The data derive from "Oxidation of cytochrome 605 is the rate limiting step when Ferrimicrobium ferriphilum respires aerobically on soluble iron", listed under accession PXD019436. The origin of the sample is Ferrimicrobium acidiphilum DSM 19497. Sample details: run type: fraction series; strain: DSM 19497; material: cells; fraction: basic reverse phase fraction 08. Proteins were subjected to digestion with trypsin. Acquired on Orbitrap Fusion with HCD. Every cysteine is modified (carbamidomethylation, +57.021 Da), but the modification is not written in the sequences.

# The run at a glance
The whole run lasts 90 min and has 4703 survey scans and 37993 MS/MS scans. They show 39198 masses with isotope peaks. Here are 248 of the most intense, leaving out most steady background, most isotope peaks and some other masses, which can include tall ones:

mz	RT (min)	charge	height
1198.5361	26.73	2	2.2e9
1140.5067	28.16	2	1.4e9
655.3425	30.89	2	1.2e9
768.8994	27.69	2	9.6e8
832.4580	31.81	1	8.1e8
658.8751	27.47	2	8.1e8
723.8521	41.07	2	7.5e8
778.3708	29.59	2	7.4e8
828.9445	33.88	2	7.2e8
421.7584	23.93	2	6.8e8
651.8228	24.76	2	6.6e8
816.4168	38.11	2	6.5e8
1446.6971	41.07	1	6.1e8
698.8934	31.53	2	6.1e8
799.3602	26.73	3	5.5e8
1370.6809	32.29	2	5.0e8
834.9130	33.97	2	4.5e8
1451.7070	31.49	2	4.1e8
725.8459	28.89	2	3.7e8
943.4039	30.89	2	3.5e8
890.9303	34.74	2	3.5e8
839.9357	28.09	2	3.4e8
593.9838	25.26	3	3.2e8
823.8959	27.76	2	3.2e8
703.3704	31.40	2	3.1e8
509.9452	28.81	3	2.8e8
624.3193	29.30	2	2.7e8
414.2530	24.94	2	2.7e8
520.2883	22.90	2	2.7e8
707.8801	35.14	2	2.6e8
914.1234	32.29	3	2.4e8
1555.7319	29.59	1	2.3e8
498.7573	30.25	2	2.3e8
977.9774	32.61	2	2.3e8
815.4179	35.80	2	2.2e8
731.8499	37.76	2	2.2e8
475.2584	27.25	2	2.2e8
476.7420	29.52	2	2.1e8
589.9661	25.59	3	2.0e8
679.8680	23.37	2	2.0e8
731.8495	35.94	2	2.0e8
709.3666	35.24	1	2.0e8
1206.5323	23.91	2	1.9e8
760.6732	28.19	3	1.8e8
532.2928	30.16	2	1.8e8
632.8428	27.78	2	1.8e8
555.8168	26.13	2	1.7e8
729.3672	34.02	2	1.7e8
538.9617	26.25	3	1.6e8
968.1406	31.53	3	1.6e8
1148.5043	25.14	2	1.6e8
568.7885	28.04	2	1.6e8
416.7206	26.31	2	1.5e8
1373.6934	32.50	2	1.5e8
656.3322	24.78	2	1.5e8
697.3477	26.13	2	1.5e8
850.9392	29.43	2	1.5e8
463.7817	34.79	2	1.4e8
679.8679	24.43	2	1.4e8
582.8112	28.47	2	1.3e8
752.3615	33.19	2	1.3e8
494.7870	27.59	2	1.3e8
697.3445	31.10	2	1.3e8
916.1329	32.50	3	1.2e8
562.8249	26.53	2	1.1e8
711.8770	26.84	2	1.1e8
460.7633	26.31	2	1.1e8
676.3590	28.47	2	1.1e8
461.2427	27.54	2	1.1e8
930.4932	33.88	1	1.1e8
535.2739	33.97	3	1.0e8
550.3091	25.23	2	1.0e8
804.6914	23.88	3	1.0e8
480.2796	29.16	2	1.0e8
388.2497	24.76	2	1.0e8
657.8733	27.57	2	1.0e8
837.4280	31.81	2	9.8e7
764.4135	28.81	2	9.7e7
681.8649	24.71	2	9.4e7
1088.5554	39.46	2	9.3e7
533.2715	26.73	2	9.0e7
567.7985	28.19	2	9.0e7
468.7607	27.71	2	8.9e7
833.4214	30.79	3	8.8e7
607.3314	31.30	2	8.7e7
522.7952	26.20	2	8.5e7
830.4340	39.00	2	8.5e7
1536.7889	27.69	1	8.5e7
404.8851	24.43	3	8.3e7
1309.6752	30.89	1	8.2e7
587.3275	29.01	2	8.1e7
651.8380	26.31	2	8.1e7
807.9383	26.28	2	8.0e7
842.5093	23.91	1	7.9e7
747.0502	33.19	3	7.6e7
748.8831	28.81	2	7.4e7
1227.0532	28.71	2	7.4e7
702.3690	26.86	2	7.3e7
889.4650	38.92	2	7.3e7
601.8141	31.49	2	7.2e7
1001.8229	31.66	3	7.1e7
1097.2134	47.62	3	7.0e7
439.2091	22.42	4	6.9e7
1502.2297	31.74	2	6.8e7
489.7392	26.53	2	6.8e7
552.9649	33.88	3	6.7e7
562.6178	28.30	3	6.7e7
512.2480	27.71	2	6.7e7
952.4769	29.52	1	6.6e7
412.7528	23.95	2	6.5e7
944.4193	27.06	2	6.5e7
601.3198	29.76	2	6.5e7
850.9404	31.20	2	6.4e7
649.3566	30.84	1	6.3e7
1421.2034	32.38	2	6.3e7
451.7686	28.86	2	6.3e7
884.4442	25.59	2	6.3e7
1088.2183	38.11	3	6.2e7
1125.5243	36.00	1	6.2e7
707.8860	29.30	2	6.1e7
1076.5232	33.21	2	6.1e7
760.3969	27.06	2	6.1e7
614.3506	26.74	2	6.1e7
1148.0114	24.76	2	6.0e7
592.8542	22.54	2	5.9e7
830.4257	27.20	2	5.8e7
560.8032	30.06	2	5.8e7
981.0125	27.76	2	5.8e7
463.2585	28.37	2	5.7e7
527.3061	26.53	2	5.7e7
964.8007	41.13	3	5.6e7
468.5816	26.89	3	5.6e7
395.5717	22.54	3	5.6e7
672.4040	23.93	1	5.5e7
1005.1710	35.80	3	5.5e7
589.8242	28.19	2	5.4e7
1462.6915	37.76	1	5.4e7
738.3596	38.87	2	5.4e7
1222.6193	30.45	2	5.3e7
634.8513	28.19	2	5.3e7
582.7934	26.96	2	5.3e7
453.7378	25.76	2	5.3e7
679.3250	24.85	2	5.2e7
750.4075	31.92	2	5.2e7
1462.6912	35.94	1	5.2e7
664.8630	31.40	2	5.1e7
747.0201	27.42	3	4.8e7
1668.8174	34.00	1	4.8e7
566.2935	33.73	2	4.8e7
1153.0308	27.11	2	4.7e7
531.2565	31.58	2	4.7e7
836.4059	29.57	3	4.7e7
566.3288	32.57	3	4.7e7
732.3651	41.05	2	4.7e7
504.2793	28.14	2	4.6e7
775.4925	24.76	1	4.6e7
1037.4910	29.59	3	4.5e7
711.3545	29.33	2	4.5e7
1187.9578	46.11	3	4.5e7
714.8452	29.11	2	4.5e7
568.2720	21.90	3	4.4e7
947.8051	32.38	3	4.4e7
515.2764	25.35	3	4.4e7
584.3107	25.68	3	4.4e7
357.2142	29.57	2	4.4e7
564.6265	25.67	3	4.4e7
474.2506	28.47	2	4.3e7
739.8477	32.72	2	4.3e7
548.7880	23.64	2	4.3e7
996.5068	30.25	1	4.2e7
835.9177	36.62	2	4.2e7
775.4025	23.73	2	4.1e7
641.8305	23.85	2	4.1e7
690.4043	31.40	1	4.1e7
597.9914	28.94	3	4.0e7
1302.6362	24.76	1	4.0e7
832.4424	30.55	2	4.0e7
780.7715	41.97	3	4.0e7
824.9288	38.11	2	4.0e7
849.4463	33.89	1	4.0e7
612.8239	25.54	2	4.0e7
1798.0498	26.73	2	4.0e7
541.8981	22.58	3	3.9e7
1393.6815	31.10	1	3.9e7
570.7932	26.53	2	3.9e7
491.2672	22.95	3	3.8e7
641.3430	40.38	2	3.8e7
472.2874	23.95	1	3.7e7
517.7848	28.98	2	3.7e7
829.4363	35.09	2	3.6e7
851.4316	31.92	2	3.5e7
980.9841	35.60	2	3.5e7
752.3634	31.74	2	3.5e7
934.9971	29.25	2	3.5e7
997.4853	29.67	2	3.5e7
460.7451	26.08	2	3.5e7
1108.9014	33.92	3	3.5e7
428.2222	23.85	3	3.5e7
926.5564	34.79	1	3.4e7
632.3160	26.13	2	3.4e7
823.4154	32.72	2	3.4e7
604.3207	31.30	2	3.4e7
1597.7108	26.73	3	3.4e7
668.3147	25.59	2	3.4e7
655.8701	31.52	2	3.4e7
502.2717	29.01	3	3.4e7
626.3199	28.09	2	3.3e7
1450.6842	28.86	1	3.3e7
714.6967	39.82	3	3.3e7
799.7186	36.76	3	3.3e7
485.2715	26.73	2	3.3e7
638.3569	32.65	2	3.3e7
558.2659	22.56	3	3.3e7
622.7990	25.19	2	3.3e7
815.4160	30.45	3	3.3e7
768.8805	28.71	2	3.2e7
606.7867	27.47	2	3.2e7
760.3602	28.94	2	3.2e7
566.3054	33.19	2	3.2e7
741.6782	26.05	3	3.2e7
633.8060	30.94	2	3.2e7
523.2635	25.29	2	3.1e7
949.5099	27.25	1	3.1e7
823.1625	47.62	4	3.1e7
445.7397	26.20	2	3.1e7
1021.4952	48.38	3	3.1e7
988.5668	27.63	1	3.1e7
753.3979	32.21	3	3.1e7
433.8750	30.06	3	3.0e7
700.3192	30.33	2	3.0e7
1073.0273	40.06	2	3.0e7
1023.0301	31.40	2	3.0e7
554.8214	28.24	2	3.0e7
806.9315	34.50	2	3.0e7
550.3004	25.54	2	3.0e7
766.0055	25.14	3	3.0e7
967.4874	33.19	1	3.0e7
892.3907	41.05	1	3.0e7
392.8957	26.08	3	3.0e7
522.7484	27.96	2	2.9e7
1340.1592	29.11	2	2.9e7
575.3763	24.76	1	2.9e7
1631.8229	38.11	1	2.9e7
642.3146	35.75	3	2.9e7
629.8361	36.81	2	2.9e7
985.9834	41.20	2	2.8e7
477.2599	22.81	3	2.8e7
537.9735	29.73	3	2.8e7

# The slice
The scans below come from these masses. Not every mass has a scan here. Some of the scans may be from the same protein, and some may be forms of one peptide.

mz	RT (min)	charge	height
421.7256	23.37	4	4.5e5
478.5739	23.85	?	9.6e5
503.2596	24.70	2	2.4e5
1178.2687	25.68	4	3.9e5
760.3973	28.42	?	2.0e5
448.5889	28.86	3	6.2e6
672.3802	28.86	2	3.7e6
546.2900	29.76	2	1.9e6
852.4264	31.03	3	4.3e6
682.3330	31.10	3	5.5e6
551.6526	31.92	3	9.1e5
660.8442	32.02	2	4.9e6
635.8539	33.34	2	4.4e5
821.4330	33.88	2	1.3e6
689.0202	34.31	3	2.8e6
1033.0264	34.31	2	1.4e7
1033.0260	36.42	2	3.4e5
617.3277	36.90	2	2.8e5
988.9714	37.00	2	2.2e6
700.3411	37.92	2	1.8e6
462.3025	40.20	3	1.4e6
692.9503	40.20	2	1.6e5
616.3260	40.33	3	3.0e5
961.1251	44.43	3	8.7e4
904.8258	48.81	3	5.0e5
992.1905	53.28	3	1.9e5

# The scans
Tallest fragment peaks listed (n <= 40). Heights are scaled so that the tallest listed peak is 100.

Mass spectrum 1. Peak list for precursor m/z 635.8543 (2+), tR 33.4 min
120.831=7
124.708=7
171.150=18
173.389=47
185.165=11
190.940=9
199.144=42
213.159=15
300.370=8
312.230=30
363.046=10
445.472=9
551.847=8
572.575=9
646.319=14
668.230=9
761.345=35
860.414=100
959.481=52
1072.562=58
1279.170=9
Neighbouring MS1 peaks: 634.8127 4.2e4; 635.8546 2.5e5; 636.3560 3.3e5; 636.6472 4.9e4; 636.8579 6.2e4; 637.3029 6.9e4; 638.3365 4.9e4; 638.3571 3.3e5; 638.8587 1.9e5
Suggested sequence: VVLVVDDLAGDR
Conf.: highly likely
Close rivals: none
Protein: Low-affinity putrescine importer PlaP (FEAC_12670, A0A0D8FUI2)
Fragment annotation:
a_2: 171.150
internal VL-CO: 185.165
b_2: 199.144
internal VL: 213.159
b_3: 312.230
y_6: 646.319
y_7: 761.345
y_8: 860.414
y_9: 959.481
y_10: 1072.562

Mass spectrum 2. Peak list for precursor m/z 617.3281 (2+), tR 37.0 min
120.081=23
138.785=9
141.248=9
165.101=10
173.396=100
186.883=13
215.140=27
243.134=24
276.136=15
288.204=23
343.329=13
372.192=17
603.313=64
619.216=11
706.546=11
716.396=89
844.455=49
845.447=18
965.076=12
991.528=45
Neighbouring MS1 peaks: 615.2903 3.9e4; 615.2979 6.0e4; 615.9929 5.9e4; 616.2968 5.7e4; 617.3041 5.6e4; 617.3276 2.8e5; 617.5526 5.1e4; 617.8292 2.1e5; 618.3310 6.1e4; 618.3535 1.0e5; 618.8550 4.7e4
Suggested sequence: ELFQLAQ[Deamidated]DIR
Conf.: highly likely
Close rivals: none
Protein: Inner membrane protein YccS (yccS2, A0A0D8FUN3)
Fragment annotation:
imm. F: 120.081
a_2: 215.140
b_2: 243.134
internal FQ: 276.136
y_2: 288.204
b_3-H2O: 372.192
y_5: 603.313
y_6: 716.396
y_7: 844.455
y_8: 991.528

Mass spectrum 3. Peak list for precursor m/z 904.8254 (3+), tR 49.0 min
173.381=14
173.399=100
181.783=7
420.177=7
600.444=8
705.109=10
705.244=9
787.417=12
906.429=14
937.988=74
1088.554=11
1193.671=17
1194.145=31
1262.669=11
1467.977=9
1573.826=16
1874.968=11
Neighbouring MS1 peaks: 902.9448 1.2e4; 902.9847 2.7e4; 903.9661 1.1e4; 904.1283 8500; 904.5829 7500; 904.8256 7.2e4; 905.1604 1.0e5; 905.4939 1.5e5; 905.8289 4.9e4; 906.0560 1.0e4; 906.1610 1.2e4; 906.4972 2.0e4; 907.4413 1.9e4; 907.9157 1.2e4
Suggested sequence: VLNPLSTLPGFPTLTAAIATYEHASK
Conf.: about even
Close rivals: none
Protein: Uncharacterized protein (FEAC_02000, A0A0D8FZ10), if the peptide is right
Fragment annotation:
y_15++: 787.417
y_8: 906.429
y_18++: 937.988
y_15: 1573.826
y_18: 1874.968

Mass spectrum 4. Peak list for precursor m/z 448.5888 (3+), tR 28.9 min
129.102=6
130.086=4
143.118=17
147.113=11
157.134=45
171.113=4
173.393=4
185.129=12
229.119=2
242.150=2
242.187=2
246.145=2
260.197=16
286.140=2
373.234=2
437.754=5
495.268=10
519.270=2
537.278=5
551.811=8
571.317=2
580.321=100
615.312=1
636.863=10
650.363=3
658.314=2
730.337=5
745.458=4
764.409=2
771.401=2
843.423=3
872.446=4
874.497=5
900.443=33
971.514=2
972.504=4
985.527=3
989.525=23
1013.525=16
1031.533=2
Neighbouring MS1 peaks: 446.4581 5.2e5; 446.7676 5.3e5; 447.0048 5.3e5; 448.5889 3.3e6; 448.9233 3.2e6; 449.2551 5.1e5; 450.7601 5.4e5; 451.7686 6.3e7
Suggested sequence: ALGIDESRLEIK
Conf.: almost certain
Close rivals: none
Protein: Arginine--tRNA ligase (argS, A0A0D8FYN6)
Fragment annotation:
y_1-H2O: 129.102
y_1-NH3: 130.086
internal LG-CO: 143.118
y_1: 147.113
a_2: 157.134
internal LG: 171.113
b_2: 185.129
internal ID: 229.119
b_3: 242.150
y_2-H2O: 242.187
y_2: 260.197
internal GID: 286.140
y_6++: 373.234
y_7++: 437.754
y_8++: 495.268
y_9++: 551.811
y_10-H2O++: 571.317
y_10++: 580.321
y_11++: 636.863
y_6: 745.458
y_7: 874.497
y_8-H2O: 971.514
y_8-NH3: 972.504
y_8: 989.525

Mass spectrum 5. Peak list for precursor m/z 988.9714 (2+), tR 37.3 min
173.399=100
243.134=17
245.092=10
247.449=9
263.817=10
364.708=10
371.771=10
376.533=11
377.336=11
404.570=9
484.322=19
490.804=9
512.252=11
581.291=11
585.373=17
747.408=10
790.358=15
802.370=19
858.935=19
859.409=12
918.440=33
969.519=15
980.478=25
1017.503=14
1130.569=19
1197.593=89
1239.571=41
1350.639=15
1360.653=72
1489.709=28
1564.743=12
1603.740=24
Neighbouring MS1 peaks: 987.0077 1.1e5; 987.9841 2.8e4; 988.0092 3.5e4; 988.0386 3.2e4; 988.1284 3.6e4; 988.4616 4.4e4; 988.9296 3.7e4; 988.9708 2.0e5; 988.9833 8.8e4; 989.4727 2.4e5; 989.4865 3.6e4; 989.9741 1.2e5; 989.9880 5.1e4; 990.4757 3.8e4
Suggested sequence: WPEVDGYLVGASNDEVAR
Conf.: highly likely
Close rivals: none
Protein: NADP oxidoreductase coenzyme F420-dependent (FEAC_02600, A0A0D8FX97)
Fragment annotation:
b_4: 512.252
y_7: 790.358
y_9: 918.440
y_10: 1017.503
y_11: 1130.569
y_13: 1350.639
y_15: 1564.743

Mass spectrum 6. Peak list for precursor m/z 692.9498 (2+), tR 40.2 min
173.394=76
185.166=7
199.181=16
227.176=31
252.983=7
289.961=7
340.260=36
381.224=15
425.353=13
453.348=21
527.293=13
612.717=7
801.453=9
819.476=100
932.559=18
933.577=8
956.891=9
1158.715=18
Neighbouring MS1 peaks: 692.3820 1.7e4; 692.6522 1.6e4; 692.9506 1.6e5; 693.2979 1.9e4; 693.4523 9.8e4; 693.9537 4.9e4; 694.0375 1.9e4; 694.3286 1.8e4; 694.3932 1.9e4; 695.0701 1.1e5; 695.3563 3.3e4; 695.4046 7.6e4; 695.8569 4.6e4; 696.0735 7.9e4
Suggested sequence: IILLIPVLEPHK
Conf.: highly likely
Close rivals: none
Protein: Low-affinity putrescine importer PlaP (FEAC_12670, A0A0D8FUI2)
Fragment annotation:
a_2: 199.181
b_2: 227.176
b_3: 340.260
y_3: 381.224
b_4: 453.348
y_7-H2O: 801.453
y_7: 819.476
y_8: 932.559
y_10: 1158.715

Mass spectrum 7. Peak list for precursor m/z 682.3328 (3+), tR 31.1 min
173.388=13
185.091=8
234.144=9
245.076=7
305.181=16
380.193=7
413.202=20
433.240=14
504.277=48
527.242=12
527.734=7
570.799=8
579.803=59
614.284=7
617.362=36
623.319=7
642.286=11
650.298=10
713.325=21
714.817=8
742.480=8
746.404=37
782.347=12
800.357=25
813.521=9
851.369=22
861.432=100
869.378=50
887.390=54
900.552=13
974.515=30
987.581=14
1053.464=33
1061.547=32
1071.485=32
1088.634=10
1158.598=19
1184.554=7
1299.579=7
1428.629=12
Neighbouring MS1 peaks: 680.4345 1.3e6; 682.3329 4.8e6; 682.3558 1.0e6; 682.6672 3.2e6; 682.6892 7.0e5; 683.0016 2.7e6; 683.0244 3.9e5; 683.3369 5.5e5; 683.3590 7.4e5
Suggested sequence: LEHFDASSPSLDEIAQASK
Conf.: almost certain
Close rivals: none
Protein: Ribosome maturation factor RimP (rimP, A0A0D8FVX1)
Fragment annotation:
internal SP: 185.091
y_2: 234.144
internal DE: 245.076
y_3: 305.181
b_3: 380.193
internal PSLD: 413.202
y_4: 433.240
y_5: 504.277
y_11-H2O++: 570.799
y_11++: 579.803
y_6: 617.362
y_12++: 623.319
b_5: 642.286
b_12++: 650.298
b_6: 713.325
b_13++: 714.817
y_7: 746.404
b_7-H2O: 782.347
b_7: 800.357
y_8: 861.432
b_8-H2O: 869.378
b_8: 887.390
y_9: 974.515
b_10-H2O: 1053.464
y_10: 1061.547
y_11: 1158.598
b_11: 1184.554
b_12: 1299.579
b_13: 1428.629

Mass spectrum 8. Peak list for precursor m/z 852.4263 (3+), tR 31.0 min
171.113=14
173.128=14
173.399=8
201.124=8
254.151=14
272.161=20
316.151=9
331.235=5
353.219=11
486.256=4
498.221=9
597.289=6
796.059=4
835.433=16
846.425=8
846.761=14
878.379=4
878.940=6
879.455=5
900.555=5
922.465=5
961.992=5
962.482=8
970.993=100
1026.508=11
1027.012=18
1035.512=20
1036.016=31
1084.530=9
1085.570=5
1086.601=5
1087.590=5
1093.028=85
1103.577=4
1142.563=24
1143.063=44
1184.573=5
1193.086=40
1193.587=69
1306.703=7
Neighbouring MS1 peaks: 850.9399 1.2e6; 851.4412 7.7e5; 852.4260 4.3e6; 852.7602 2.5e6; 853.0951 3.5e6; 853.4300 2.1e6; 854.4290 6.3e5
Suggested sequence: AVTVDEPSSPEHGDYATNAALVLAK
Conf.: highly likely
Close rivals: none
Protein: Arginine--tRNA ligase (argS, A0A0D8FYN6)
Fragment annotation:
b_2: 171.113
y_2-NH3: 201.124
b_3-H2O: 254.151
b_3: 272.161
internal TVD: 316.151
y_3: 331.235
b_4-H2O: 353.219
b_5: 486.256
internal PSSPE: 498.221
b_6-H2O: 597.289
y_16++: 835.433
prec-H2O+++: 846.425
prec-NH3+++: 846.761
y_9: 900.555
y_18++: 922.465
y_19-H2O++: 961.992
y_19-NH3++: 962.482
y_19++: 970.993
y_20-H2O++: 1026.508
y_20-H2O++ iso1: 1027.012
y_20++: 1035.512
y_20++ iso1: 1036.016
y_21++: 1093.028
y_22++: 1142.563
y_22++ iso1: 1143.063
y_23-NH3++: 1184.573
y_23++: 1193.086
y_23++ iso1: 1193.587
y_13: 1306.703

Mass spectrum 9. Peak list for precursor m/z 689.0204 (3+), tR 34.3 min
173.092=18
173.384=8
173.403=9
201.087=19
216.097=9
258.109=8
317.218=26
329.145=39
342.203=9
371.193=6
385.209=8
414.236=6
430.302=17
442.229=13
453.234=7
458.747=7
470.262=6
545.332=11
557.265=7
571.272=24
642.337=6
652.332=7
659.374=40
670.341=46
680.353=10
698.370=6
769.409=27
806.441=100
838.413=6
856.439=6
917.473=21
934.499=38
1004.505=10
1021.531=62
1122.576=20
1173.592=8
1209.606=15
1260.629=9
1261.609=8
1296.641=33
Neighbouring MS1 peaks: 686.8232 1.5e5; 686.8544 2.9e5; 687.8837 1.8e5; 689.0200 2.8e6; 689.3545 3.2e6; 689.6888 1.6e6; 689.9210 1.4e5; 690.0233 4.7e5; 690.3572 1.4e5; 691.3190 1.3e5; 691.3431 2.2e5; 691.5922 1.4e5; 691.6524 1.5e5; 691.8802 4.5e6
Suggested sequence: AEQIEVVSSTSQFNDIGIK
Conf.: almost certain
Close rivals: none
Protein: Membrane transport protein mmpL8 (mmpL8, A0A0D8FY34)
Fragment annotation:
a_2: 173.092
b_2: 201.087
internal SQ: 216.097
internal EQ: 258.109
y_3: 317.218
b_3: 329.145
internal IEV: 342.203
internal EQI: 371.193
a_4: 414.236
y_4: 430.302
b_4: 442.229
y_8-H2O++: 458.747
internal QIEV: 470.262
y_5: 545.332
b_5: 571.272
b_6-H2O: 652.332
y_6: 659.374
b_6: 670.341
b_7: 769.409
y_7: 806.441
b_8: 856.439
y_8-NH3: 917.473
y_8: 934.499
y_9-NH3: 1004.505
y_9: 1021.531
y_10: 1122.576
y_11: 1209.606
y_12: 1296.641

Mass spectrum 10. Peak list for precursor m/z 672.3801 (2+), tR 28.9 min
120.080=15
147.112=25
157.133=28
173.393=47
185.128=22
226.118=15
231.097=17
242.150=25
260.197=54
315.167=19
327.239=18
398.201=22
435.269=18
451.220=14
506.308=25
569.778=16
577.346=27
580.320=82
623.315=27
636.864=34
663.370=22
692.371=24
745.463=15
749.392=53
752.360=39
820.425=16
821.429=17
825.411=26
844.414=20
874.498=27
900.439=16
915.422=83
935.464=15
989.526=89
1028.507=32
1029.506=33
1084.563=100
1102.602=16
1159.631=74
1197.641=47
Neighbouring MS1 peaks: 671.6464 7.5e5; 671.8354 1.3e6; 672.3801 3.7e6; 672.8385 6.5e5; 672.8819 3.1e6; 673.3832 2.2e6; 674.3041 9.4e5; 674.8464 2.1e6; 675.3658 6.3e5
The same neutral mass as scan 4, at another charge and at about the same time. Recurring here: that scan's b_3, y_1, y_2, y_6, y_7, y_8, y_10++ and y_11++.
Suggested sequence: ALGIDESRLEIK
Conf.: almost certain
Close rivals: none
Protein: Arginine--tRNA ligase (argS, A0A0D8FYN6)
Fragment annotation:
y_1: 147.112
a_2: 157.133
b_2: 185.128
b_3: 242.150
y_2: 260.197
y_10++: 580.320
y_11++: 636.864
prec-H2O++: 663.370
y_6: 745.463
b_8-NH3: 825.411
y_7: 874.498
y_8: 989.526
b_10: 1084.563
y_9: 1102.602
y_10: 1159.631
b_11: 1197.641

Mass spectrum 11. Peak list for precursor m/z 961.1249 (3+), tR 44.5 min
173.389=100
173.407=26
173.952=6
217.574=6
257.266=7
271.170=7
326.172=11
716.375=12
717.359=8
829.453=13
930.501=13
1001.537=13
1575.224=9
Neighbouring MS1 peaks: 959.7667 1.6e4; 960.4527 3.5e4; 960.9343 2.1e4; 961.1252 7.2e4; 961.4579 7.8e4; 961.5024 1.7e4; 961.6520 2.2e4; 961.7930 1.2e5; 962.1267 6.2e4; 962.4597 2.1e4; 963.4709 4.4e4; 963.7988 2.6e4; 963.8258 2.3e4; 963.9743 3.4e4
Suggested sequence: ITEIDPADALEYECM[Oxidation]LATINAEVGAR
Conf.: about even
Close rivals: none
Protein: Acetolactate synthase small subunit (ilvH, A0A0D8FWZ6), if the peptide is right
Fragment annotation:
b_3-H2O: 326.172
y_7: 716.375
y_8: 829.453
y_9: 930.501
y_10: 1001.537

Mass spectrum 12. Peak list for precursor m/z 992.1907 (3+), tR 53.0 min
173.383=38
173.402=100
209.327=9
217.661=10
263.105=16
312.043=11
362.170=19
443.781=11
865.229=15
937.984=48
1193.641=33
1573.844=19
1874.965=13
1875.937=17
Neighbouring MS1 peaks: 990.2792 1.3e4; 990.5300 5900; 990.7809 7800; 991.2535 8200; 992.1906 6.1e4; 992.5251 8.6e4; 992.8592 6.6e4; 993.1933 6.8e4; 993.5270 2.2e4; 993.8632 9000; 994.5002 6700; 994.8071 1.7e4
Suggested sequence: DFVLNPLSTLPGFPTLTAAIATYEHASK
Conf.: about even
Close rivals: none
Protein: Uncharacterized protein (FEAC_02000, A0A0D8FZ10), if the peptide is right
Fragment annotation:
b_2: 263.105
b_3: 362.170
y_18++: 937.984
y_23++: 1193.641
y_15: 1573.844
y_18: 1874.965

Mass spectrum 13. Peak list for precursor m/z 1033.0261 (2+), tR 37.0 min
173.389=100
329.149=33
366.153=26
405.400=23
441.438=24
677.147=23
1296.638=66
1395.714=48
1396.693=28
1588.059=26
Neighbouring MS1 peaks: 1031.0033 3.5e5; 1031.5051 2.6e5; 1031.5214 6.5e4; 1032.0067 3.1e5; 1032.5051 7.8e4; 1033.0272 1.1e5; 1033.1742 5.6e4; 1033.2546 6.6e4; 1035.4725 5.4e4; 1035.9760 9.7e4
Suggested sequence: AEQIEVVSSTSQFNDIGIK
Conf.: about even
Close rivals: none
Protein: Membrane transport protein mmpL8 (mmpL8, A0A0D8FY34), if the peptide is right
Fragment annotation:
b_3: 329.149
y_12: 1296.638
y_13: 1395.714

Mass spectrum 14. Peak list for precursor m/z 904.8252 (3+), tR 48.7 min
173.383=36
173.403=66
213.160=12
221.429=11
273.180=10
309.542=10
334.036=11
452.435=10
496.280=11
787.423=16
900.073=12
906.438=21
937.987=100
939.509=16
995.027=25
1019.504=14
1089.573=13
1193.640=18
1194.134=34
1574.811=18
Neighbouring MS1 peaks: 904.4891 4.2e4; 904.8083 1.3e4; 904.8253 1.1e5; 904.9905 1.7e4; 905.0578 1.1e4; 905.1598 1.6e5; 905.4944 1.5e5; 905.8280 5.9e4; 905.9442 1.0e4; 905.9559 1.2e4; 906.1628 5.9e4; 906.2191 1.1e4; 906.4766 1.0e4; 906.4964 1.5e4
Suggested sequence: VLNPLSTLPGFPTLTAAIATYEHASK
Conf.: about even
Close rivals: none
Protein: Uncharacterized protein (FEAC_02000, A0A0D8FZ10), if the peptide is right
Fragment annotation:
b_2: 213.160
y_15++: 787.423
y_8: 906.438
y_18++: 937.987
y_9: 1019.504
y_23++: 1193.640
y_23++ iso1: 1194.134

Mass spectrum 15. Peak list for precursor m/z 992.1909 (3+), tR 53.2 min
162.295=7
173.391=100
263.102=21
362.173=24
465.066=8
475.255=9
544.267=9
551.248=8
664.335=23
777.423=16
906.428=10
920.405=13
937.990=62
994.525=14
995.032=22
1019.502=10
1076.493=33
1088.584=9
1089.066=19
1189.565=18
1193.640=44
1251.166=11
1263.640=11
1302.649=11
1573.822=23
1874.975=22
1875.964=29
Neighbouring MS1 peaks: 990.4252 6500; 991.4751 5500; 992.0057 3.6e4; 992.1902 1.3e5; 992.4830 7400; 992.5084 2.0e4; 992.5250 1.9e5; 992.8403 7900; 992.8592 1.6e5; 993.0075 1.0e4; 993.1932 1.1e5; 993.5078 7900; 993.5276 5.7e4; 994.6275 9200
Suggested sequence: DFVLNPLSTLPGFPTLTAAIATYEHASK
Conf.: highly likely
Close rivals: none
Protein: Uncharacterized protein (FEAC_02000, A0A0D8FZ10)
Fragment annotation:
b_2: 263.102
b_3: 362.173
b_4: 475.255
y_8: 906.428
y_18++: 937.990
y_19++: 994.525
y_19++ iso1: 995.032
y_9: 1019.502
y_21++: 1088.584
y_23++: 1193.640
y_15: 1573.822
y_18: 1874.975
y_18 iso1: 1875.964

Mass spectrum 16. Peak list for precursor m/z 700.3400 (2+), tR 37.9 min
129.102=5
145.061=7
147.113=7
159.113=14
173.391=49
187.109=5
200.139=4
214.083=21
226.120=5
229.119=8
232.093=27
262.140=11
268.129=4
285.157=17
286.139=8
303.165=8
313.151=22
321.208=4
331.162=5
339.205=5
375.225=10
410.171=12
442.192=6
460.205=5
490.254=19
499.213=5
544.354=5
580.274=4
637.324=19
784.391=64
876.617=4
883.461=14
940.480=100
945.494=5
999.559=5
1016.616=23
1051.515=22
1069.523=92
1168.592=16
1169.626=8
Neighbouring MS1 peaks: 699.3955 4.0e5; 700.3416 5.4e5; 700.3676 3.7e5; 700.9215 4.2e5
Suggested sequence: SGSVEGVFFDLDK
Conf.: almost certain
Close rivals: none
Protein: Haloacid dehalogenase-like hydrolase (FEAC_12900, A0A0D8FUL7)
Fragment annotation:
y_1-H2O: 129.102
b_2: 145.061
y_1: 147.113
internal SV-CO: 159.113
internal SV: 187.109
b_3-H2O: 214.083
internal VE: 229.119
b_3: 232.093
y_2: 262.140
internal VEG-H2O: 268.129
internal VEG: 286.139
a_4: 303.165
b_4-H2O: 313.151
b_4: 331.162
y_3: 375.225
internal FFD: 410.171
b_5-H2O: 442.192
b_5: 460.205
y_4: 490.254
b_6-H2O: 499.213
y_5: 637.324
y_6: 784.391
y_7: 883.461
y_8: 940.480
y_9-H2O: 1051.515
y_9: 1069.523
y_10: 1168.592

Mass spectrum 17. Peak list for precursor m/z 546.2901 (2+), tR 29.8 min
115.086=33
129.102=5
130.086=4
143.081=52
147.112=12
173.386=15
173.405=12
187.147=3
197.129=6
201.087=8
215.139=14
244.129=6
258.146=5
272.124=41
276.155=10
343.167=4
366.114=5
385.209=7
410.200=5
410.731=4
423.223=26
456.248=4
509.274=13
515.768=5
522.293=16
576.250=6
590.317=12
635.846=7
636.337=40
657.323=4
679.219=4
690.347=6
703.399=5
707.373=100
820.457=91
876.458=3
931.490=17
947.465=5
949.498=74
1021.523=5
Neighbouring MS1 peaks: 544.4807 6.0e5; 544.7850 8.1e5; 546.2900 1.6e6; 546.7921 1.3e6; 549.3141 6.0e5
Suggested sequence: AAQ[Deamidated]LANVFQ[Deamidated]K
Conf.: almost certain
Close rivals: none
Protein: Membrane transport protein mmpL8 (mmpL8, A0A0D8FY34)
Fragment annotation:
a_2: 115.086
y_1-H2O: 129.102
y_1-NH3: 130.086
b_2: 143.081
y_1: 147.112
internal AQ[Deamidated]: 201.087
a_3: 244.129
y_2-H2O: 258.146
b_3: 272.124
y_2: 276.155
b_4: 385.209
y_7++: 410.731
y_3: 423.223
b_5: 456.248
y_4: 522.293
y_5: 636.337
y_6-NH3: 690.347
y_6: 707.373
y_7: 820.457
y_8: 949.498

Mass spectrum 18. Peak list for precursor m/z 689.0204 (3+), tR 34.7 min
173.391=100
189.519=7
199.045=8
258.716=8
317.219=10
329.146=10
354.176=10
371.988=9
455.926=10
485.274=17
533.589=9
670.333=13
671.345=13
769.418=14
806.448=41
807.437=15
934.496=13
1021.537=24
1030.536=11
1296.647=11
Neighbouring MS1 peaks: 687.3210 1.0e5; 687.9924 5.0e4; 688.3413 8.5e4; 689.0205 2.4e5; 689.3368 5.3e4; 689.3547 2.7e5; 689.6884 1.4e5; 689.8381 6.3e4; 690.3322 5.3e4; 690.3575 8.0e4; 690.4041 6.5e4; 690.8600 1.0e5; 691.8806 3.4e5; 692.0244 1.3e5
The same precursor as scan 9 and at about the same time. The peaks in common include that scan's b_3, b_6, b_7, y_3, y_7, y_8, y_9 and y_12.
Suggested sequence: AEQIEVVSSTSQFNDIGIK
Conf.: highly likely
Close rivals: none
Protein: Membrane transport protein mmpL8 (mmpL8, A0A0D8FY34)
Fragment annotation:
y_3: 317.219
b_3: 329.146
b_6: 670.333
b_7: 769.418
y_7: 806.448
y_8: 934.496
y_9: 1021.537
y_12: 1296.647

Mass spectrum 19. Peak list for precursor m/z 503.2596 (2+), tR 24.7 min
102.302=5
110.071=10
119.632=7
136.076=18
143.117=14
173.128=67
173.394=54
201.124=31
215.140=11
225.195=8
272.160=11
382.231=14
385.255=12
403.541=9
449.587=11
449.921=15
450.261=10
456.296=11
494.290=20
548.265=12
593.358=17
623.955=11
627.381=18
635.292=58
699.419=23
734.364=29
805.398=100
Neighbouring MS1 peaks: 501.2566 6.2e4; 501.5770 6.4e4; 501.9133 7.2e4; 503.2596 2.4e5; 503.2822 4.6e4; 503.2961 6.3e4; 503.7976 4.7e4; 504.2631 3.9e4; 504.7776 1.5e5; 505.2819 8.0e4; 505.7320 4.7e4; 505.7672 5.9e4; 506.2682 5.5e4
Suggested sequence: SIAVSNW[Oxidation]GR
Conf.: more likely than not
Close rivals: none
Protein: Oligopeptide-binding protein AppA (appA2, A0A0D8FSY8), if the peptide is right
Fragment annotation:
a_2: 173.128
b_2: 201.124
b_3: 272.160
y_4: 548.265
y_5: 635.292
y_6: 734.364
y_7: 805.398

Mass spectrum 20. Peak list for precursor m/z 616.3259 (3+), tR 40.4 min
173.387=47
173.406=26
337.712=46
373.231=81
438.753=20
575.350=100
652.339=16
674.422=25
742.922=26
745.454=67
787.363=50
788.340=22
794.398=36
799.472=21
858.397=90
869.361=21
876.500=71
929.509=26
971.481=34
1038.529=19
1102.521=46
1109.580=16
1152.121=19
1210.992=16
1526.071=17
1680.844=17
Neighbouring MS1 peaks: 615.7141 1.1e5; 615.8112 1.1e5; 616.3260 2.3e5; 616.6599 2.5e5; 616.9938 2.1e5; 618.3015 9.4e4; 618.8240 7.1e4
Suggested sequence: KVFLVSASPEEVVGPMAS
Conf.: less likely
Close rivals: none
Protein: Haloacid dehalogenase-like hydrolase (FEAC_12900, A0A0D8FUL7), if the peptide is right
Fragment annotation:
b_6++: 337.712
b_7++: 373.231
b_6: 674.422
b_7: 745.454
y_11: 1102.521

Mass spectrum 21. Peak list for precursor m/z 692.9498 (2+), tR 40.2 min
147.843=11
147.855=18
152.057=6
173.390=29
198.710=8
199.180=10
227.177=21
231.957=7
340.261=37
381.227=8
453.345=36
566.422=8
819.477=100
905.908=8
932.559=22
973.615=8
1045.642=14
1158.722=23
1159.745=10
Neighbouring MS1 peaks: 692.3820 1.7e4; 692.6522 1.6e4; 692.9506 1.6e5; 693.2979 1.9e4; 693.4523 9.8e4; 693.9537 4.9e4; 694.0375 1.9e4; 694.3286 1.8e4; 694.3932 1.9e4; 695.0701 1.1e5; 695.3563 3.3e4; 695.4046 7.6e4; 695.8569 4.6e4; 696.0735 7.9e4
The same precursor as scan 6 and at about the same time. Shared peaks include scan 6's b_2, b_3, b_4, y_3, y_7, y_8 and y_10.
Suggested sequence: IILLIPVLEPHK
Conf.: highly likely
Close rivals: none
Protein: Low-affinity putrescine importer PlaP (FEAC_12670, A0A0D8FUI2)
Fragment annotation:
a_2: 199.180
b_2: 227.177
b_3: 340.261
y_3: 381.227
b_4: 453.345
b_5: 566.422
y_7: 819.477
y_8: 932.559
y_9: 1045.642
y_10: 1158.722

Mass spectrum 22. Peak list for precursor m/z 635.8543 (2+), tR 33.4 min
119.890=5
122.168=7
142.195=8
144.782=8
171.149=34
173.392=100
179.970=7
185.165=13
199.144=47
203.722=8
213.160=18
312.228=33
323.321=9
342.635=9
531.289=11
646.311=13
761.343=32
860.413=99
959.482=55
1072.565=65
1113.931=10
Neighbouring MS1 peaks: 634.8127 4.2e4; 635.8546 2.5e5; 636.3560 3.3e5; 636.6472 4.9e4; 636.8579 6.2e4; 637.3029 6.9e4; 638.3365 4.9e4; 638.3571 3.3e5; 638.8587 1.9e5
Same precursor as scan 1 and at about the same time. The peaks in common include scan 1's b_2, b_3, y_6, y_7, y_8, y_9 and y_10.
Suggested sequence: VVLVVDDLAGDR
Conf.: almost certain
Close rivals: none
Protein: Low-affinity putrescine importer PlaP (FEAC_12670, A0A0D8FUI2)
Fragment annotation:
a_2: 171.149
internal VL-CO: 185.165
b_2: 199.144
internal VL: 213.160
b_3: 312.228
y_5: 531.289
y_6: 646.311
y_7: 761.343
y_8: 860.413
y_9: 959.482
y_10: 1072.565

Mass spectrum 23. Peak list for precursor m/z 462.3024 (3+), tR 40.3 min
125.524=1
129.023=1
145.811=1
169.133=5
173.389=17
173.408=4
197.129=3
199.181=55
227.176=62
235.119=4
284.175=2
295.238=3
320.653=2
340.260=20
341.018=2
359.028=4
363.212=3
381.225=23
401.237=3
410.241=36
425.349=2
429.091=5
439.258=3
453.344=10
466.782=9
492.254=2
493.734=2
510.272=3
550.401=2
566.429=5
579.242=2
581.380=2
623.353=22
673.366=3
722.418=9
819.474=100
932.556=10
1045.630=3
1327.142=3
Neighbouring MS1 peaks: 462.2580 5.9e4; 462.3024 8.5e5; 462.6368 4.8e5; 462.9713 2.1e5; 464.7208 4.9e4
Same neutral mass as scan 6, in a different charge state and at about the same time. Recurring here: scan 6's b_2, b_3, b_4, y_3, y_7 and y_8.
Suggested sequence: IILLIPVLEPHK
Conf.: almost certain
Close rivals: none
Protein: Low-affinity putrescine importer PlaP (FEAC_12670, A0A0D8FUI2)
Fragment annotation:
internal PV-CO: 169.133
internal PV: 197.129
a_2: 199.181
b_2: 227.176
internal PH: 235.119
y_2: 284.175
b_3: 340.260
y_3-H2O: 363.212
y_3: 381.225
y_7-H2O++: 401.237
y_7++: 410.241
a_4: 425.349
internal PVLE: 439.258
b_4: 453.344
y_8++: 466.782
y_4-H2O: 492.254
y_4: 510.272
b_5: 566.429
y_5: 623.353
internal PVLEPH: 673.366
y_6: 722.418
y_7: 819.474
y_8: 932.556

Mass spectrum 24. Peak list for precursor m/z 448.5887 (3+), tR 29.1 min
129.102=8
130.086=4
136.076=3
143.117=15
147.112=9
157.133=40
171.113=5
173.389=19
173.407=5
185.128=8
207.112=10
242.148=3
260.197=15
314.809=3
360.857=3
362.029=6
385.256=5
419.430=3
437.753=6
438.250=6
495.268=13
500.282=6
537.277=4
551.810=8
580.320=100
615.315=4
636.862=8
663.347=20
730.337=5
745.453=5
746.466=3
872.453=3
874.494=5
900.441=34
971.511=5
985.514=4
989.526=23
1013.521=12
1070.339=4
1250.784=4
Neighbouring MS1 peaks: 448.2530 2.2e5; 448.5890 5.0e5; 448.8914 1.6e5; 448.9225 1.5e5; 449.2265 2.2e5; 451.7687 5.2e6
The same precursor as scan 4 and at about the same time. Recurring here: scan 4's y_6, y_7, y_7++, y_8, y_8++, y_9++, y_10++ and y_11++.
Suggested sequence: ALGIDESRLEIK
Conf.: almost certain
Close rivals: none
Protein: Arginine--tRNA ligase (argS, A0A0D8FYN6)
Fragment annotation:
y_1-H2O: 129.102
y_1-NH3: 130.086
internal LG-CO: 143.117
y_1: 147.112
a_2: 157.133
internal LG: 171.113
b_2: 185.128
b_3: 242.148
y_2: 260.197
y_7++: 437.753
y_8++: 495.268
y_9++: 551.810
y_10++: 580.320
y_11++: 636.862
y_6: 745.453
y_7: 874.494
y_8-H2O: 971.511
y_8: 989.526

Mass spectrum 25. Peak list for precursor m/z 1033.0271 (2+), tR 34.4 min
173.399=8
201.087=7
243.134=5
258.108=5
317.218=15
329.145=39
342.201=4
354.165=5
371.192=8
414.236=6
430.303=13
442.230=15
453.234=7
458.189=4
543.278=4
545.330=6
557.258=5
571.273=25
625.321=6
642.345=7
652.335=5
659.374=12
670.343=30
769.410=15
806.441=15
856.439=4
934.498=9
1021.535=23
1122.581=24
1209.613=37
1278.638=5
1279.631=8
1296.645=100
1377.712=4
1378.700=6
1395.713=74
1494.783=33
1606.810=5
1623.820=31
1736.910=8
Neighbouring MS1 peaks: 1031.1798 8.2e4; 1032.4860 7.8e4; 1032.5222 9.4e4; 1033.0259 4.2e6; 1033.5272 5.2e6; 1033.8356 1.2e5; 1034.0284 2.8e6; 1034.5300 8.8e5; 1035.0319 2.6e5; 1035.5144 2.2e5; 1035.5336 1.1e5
Same neutral mass as scan 9, at another charge and at about the same time. Recurring here: scan 9's y_5, y_6, y_7, y_8, y_9, y_10, y_11 and y_12.
Suggested sequence: AEQIEVVSSTSQFNDIGIK
Conf.: almost certain
Close rivals: none
Protein: Membrane transport protein mmpL8 (mmpL8, A0A0D8FY34)
Fragment annotation:
b_2: 201.087
internal IE: 243.134
internal EQ: 258.108
y_3: 317.218
b_3: 329.145
internal IEV: 342.201
internal EQI: 371.192
a_4: 414.236
y_4: 430.303
b_4: 442.230
a_5: 543.278
y_5: 545.330
b_5: 571.273
y_6-NH3: 642.345
b_6-H2O: 652.335
y_6: 659.374
b_6: 670.343
b_7: 769.410
y_7: 806.441
b_8: 856.439
y_8: 934.498
y_9: 1021.535
y_10: 1122.581
y_11: 1209.613
y_12-H2O: 1278.638
y_12-H2O iso1: 1279.631
y_12: 1296.645
y_13-H2O: 1377.712
y_13: 1395.713
y_14: 1494.783
y_15-NH3: 1606.810
y_15: 1623.820
y_16: 1736.910

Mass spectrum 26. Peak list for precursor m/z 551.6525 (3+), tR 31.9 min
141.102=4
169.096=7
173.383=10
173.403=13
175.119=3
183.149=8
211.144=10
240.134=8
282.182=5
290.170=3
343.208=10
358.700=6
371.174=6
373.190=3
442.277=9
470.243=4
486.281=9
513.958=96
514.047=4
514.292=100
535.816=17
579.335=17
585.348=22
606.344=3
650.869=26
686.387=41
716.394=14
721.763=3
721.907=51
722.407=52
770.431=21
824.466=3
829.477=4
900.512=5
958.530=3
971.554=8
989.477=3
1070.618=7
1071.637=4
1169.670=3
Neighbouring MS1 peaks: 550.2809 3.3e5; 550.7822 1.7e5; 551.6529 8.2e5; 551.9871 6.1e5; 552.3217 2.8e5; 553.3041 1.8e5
Suggested sequence: LPAAMVVAALHHVPAR
Conf.: almost certain
Close rivals: none
Protein: NADP oxidoreductase coenzyme F420-dependent (FEAC_02600, A0A0D8FX97)
Fragment annotation:
internal PA-CO: 141.102
internal PA: 169.096
y_1: 175.119
a_2: 183.149
b_2: 211.144
internal PAA: 240.134
b_3: 282.182
y_5++: 290.170
y_3: 343.208
y_6++: 358.700
internal PAAM: 371.174
internal AAMV: 373.190
y_4: 442.277
internal PAAMV: 470.243
y_9++: 486.281
y_15+++: 513.958
y_15+++ iso1: 514.292
y_10++: 535.816
y_5: 579.335
y_11++: 585.348
b_12++: 606.344
y_12++: 650.869
y_13++: 686.387
y_6: 716.394
y_14++: 721.907
y_14++ iso1: 722.407
y_15++: 770.431
b_9: 824.466
y_7: 829.477
y_8: 900.512
y_9: 971.554
y_10: 1070.618

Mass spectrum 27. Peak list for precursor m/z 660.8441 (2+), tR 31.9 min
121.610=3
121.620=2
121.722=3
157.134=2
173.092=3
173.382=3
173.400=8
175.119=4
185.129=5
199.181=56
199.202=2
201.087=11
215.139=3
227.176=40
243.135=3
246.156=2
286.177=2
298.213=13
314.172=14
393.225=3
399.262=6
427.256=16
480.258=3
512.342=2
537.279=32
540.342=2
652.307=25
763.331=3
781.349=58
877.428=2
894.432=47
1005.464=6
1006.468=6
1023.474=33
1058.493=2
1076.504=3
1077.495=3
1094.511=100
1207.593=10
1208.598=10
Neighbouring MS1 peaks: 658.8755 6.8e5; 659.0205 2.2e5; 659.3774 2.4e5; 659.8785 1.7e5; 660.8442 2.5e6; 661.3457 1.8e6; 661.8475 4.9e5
Suggested sequence: ILAEIQ[Deamidated]DGSFAR
Conf.: almost certain
Close rivals: none
Protein: Ketol-acid reductoisomerase (NADP(+)) (ilvC, A0A0D8FW30)
Fragment annotation:
internal LA-CO: 157.134
internal AE-CO: 173.092
y_1: 175.119
internal LA: 185.129
a_2: 199.181
internal AE: 201.087
internal EI-CO: 215.139
b_2: 227.176
internal EI: 243.135
y_2: 246.156
b_3: 298.213
internal LAE: 314.172
y_3: 393.225
a_4: 399.262
b_4: 427.256
y_4: 480.258
a_5: 512.342
y_5: 537.279
b_5: 540.342
y_6: 652.307
y_7-H2O: 763.331
y_7: 781.349
y_8: 894.432
y_9-H2O: 1005.464
y_9-H2O iso1: 1006.468
y_9: 1023.474
y_10-H2O: 1076.504
y_10-NH3: 1077.495
y_10: 1094.511
y_11: 1207.593
y_11 iso1: 1208.598

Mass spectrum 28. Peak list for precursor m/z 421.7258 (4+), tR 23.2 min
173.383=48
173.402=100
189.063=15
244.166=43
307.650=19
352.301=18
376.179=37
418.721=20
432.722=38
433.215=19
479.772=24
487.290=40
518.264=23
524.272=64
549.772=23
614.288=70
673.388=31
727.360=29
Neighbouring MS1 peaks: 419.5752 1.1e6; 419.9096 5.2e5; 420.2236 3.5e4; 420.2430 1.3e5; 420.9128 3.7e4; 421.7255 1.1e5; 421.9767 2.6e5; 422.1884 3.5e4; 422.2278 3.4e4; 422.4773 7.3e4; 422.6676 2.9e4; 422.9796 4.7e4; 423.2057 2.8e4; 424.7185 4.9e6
Suggested sequence: LDRNDLHFSVDKPK
Conf.: almost certain
Close rivals: none
Protein: Electron transfer flavoprotein small subunit (acrB, A0A0D8FYD4)
Fragment annotation:
y_2: 244.166
b_5++: 307.650
b_7++: 432.722
y_4: 487.290
y_13+++: 524.272
b_9++: 549.772
b_5: 614.288
y_6: 673.388

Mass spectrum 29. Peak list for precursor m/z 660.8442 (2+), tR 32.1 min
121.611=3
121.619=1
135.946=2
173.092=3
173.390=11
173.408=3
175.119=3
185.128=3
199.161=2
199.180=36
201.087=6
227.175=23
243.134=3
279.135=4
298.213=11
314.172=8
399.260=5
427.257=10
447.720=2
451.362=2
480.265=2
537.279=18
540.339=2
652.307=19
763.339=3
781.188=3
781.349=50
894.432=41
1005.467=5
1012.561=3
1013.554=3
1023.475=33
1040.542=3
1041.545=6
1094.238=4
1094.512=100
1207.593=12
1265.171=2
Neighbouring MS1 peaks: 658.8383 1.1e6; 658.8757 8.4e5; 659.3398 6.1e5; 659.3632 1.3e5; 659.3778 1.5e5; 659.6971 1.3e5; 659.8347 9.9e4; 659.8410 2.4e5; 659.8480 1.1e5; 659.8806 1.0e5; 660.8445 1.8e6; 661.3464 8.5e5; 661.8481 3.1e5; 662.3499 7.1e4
The same precursor as scan 27 and at about the same time. Shared peaks include that scan's y_1, y_5, y_6, y_7, y_8, y_9, y_10 and y_11.
Suggested sequence: ILAEIQ[Deamidated]DGSFAR
Conf.: almost certain
Close rivals: none
Protein: Ketol-acid reductoisomerase (NADP(+)) (ilvC, A0A0D8FW30)
Fragment annotation:
internal AE-CO: 173.092
y_1: 175.119
internal LA: 185.128
a_2: 199.180
internal AE: 201.087
b_2: 227.175
internal EI: 243.134
b_3: 298.213
internal LAE: 314.172
a_4: 399.260
b_4: 427.257
y_8++: 447.720
y_5: 537.279
b_5: 540.339
y_6: 652.307
y_7-H2O: 763.339
y_7: 781.349
y_8: 894.432
y_9-H2O: 1005.467
y_9: 1023.475
y_10: 1094.512
y_11: 1207.593

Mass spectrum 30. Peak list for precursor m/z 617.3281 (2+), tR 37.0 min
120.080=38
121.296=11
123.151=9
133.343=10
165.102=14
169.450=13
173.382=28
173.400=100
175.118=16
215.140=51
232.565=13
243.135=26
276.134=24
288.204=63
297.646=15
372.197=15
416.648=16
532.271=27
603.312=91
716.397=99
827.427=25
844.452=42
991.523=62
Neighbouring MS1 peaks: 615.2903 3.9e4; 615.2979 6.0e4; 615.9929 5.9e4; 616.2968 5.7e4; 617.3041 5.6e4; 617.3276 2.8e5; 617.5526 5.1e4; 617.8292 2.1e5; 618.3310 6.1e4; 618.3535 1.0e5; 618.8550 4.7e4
Same precursor as scan 2 and at about the same time. Recurring here: that scan's b_2, y_2, y_5, y_6, y_7 and y_8.
Suggested sequence: ELFQLAQ[Deamidated]DIR
Conf.: highly likely
Close rivals: none
Protein: Inner membrane protein YccS (yccS2, A0A0D8FUN3)
Fragment annotation:
imm. F: 120.080
y_1: 175.118
a_2: 215.140
b_2: 243.135
internal FQ: 276.134
y_2: 288.204
b_3-H2O: 372.197
y_4: 532.271
y_5: 603.312
y_6: 716.397
y_7-NH3: 827.427
y_7: 844.452
y_8: 991.523

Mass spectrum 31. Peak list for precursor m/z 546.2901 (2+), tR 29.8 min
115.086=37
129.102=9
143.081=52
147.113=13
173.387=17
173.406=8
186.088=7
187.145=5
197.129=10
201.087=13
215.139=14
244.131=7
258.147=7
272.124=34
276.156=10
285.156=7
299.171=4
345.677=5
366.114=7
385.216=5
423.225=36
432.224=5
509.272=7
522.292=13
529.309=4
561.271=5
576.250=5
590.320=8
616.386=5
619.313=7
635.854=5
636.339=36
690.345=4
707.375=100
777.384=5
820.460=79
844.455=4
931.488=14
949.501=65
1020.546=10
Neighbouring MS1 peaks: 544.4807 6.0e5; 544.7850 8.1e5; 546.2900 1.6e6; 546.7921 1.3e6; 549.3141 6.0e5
Same precursor as scan 17 and at about the same time. Shared peaks include that scan's y_1, y_2, y_3, y_4, y_5, y_6, y_7 and y_8.
Suggested sequence: AAQ[Deamidated]LANVFQ[Deamidated]K
Conf.: almost certain
Close rivals: none
Protein: Membrane transport protein mmpL8 (mmpL8, A0A0D8FY34)
Fragment annotation:
a_2: 115.086
y_1-H2O: 129.102
b_2: 143.081
y_1: 147.113
internal AN: 186.088
internal AQ[Deamidated]: 201.087
a_3: 244.131
y_2-H2O: 258.147
b_3: 272.124
y_2: 276.156
internal ANV: 285.156
internal LAN: 299.171
y_6-NH3++: 345.677
b_4: 385.216
y_3: 423.225
internal ANVF: 432.224
y_4: 522.292
y_5-NH3: 619.313
y_5: 636.339
y_6-NH3: 690.345
y_6: 707.375
y_7: 820.460
y_8: 949.501
y_9: 1020.546

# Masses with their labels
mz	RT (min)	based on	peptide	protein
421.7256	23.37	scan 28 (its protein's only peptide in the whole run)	LDRNDLHFSVDKPK	acrB (rests on one peptide)
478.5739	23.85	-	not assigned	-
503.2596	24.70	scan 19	SIAVSNW[Oxidation]GR (uncertain)	appA2, if the peptide is right
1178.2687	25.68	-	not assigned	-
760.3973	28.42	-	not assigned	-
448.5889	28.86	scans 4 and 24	ALGIDESRLEIK	argS
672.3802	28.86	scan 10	ALGIDESRLEIK	argS
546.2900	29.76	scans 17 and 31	AAQ[Deamidated]LANVFQ[Deamidated]K	mmpL8
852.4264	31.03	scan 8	AVTVDEPSSPEHGDYATNAALVLAK	argS
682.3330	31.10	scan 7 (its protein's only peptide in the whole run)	LEHFDASSPSLDEIAQASK	rimP (rests on one peptide)
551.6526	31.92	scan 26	LPAAMVVAALHHVPAR	NADP oxidoreductase coenzyme F420-dependent (A0A0D8FX97)
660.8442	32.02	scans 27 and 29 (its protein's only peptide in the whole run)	ILAEIQ[Deamidated]DGSFAR	ilvC (rests on one peptide)
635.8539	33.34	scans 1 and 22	VVLVVDDLAGDR	Low-affinity putrescine importer PlaP (A0A0D8FUI2)
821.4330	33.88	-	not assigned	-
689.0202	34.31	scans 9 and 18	AEQIEVVSSTSQFNDIGIK	mmpL8
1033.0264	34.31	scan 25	AEQIEVVSSTSQFNDIGIK	mmpL8
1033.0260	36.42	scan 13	AEQIEVVSSTSQFNDIGIK (uncertain)	mmpL8, if the peptide is right
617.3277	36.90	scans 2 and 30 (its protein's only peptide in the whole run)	ELFQLAQ[Deamidated]DIR	yccS2 (rests on one peptide)
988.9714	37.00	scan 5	WPEVDGYLVGASNDEVAR	NADP oxidoreductase coenzyme F420-dependent (A0A0D8FX97)
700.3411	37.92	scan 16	SGSVEGVFFDLDK	Haloacid dehalogenase-like hydrolase (A0A0D8FUL7)
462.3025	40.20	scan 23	IILLIPVLEPHK	Low-affinity putrescine importer PlaP (A0A0D8FUI2)
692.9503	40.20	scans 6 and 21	IILLIPVLEPHK	Low-affinity putrescine importer PlaP (A0A0D8FUI2)
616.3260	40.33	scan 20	KVFLVSASPEEVVGPMAS (only a guess)	Haloacid dehalogenase-like hydrolase (A0A0D8FUL7), if the peptide is right
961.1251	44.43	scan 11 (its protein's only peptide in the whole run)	ITEIDPADALEYECM[Oxidation]LATINAEVGAR (uncertain)	ilvH, if the peptide is right (rests on one peptide)
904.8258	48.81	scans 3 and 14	VLNPLSTLPGFPTLTAAIATYEHASK (uncertain)	Uncharacterized protein (A0A0D8FZ10), if the peptide is right
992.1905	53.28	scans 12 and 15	DFVLNPLSTLPGFPTLTAAIATYEHASK	Uncharacterized protein (A0A0D8FZ10)

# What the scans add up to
- Scans 1, 6, 21, 22 and 23: 2 peptides of Low-affinity putrescine importer PlaP (FEAC_12670, A0A0D8FUI2). These scans cover residues 581-592 and 621-632 of its 652 residues.
- Scans 4, 8, 10 and 24: 2 peptides of Arginine--tRNA ligase (argS, A0A0D8FYN6). These scans cover residues 31-55 and 339-350 of its 540 residues.
- Scans 5 and 26: 2 peptides of NADP oxidoreductase coenzyme F420-dependent (FEAC_02600, A0A0D8FX97). These scans cover residues 48-65 and 126-141 of its 219 residues.
- Scans 9, 17, 18, 25 and 31: 2 peptides of Membrane transport protein mmpL8 (mmpL8, A0A0D8FY34). These scans cover residues 58-67 and 119-137 of its 782 residues. Scan 13 may belong here too.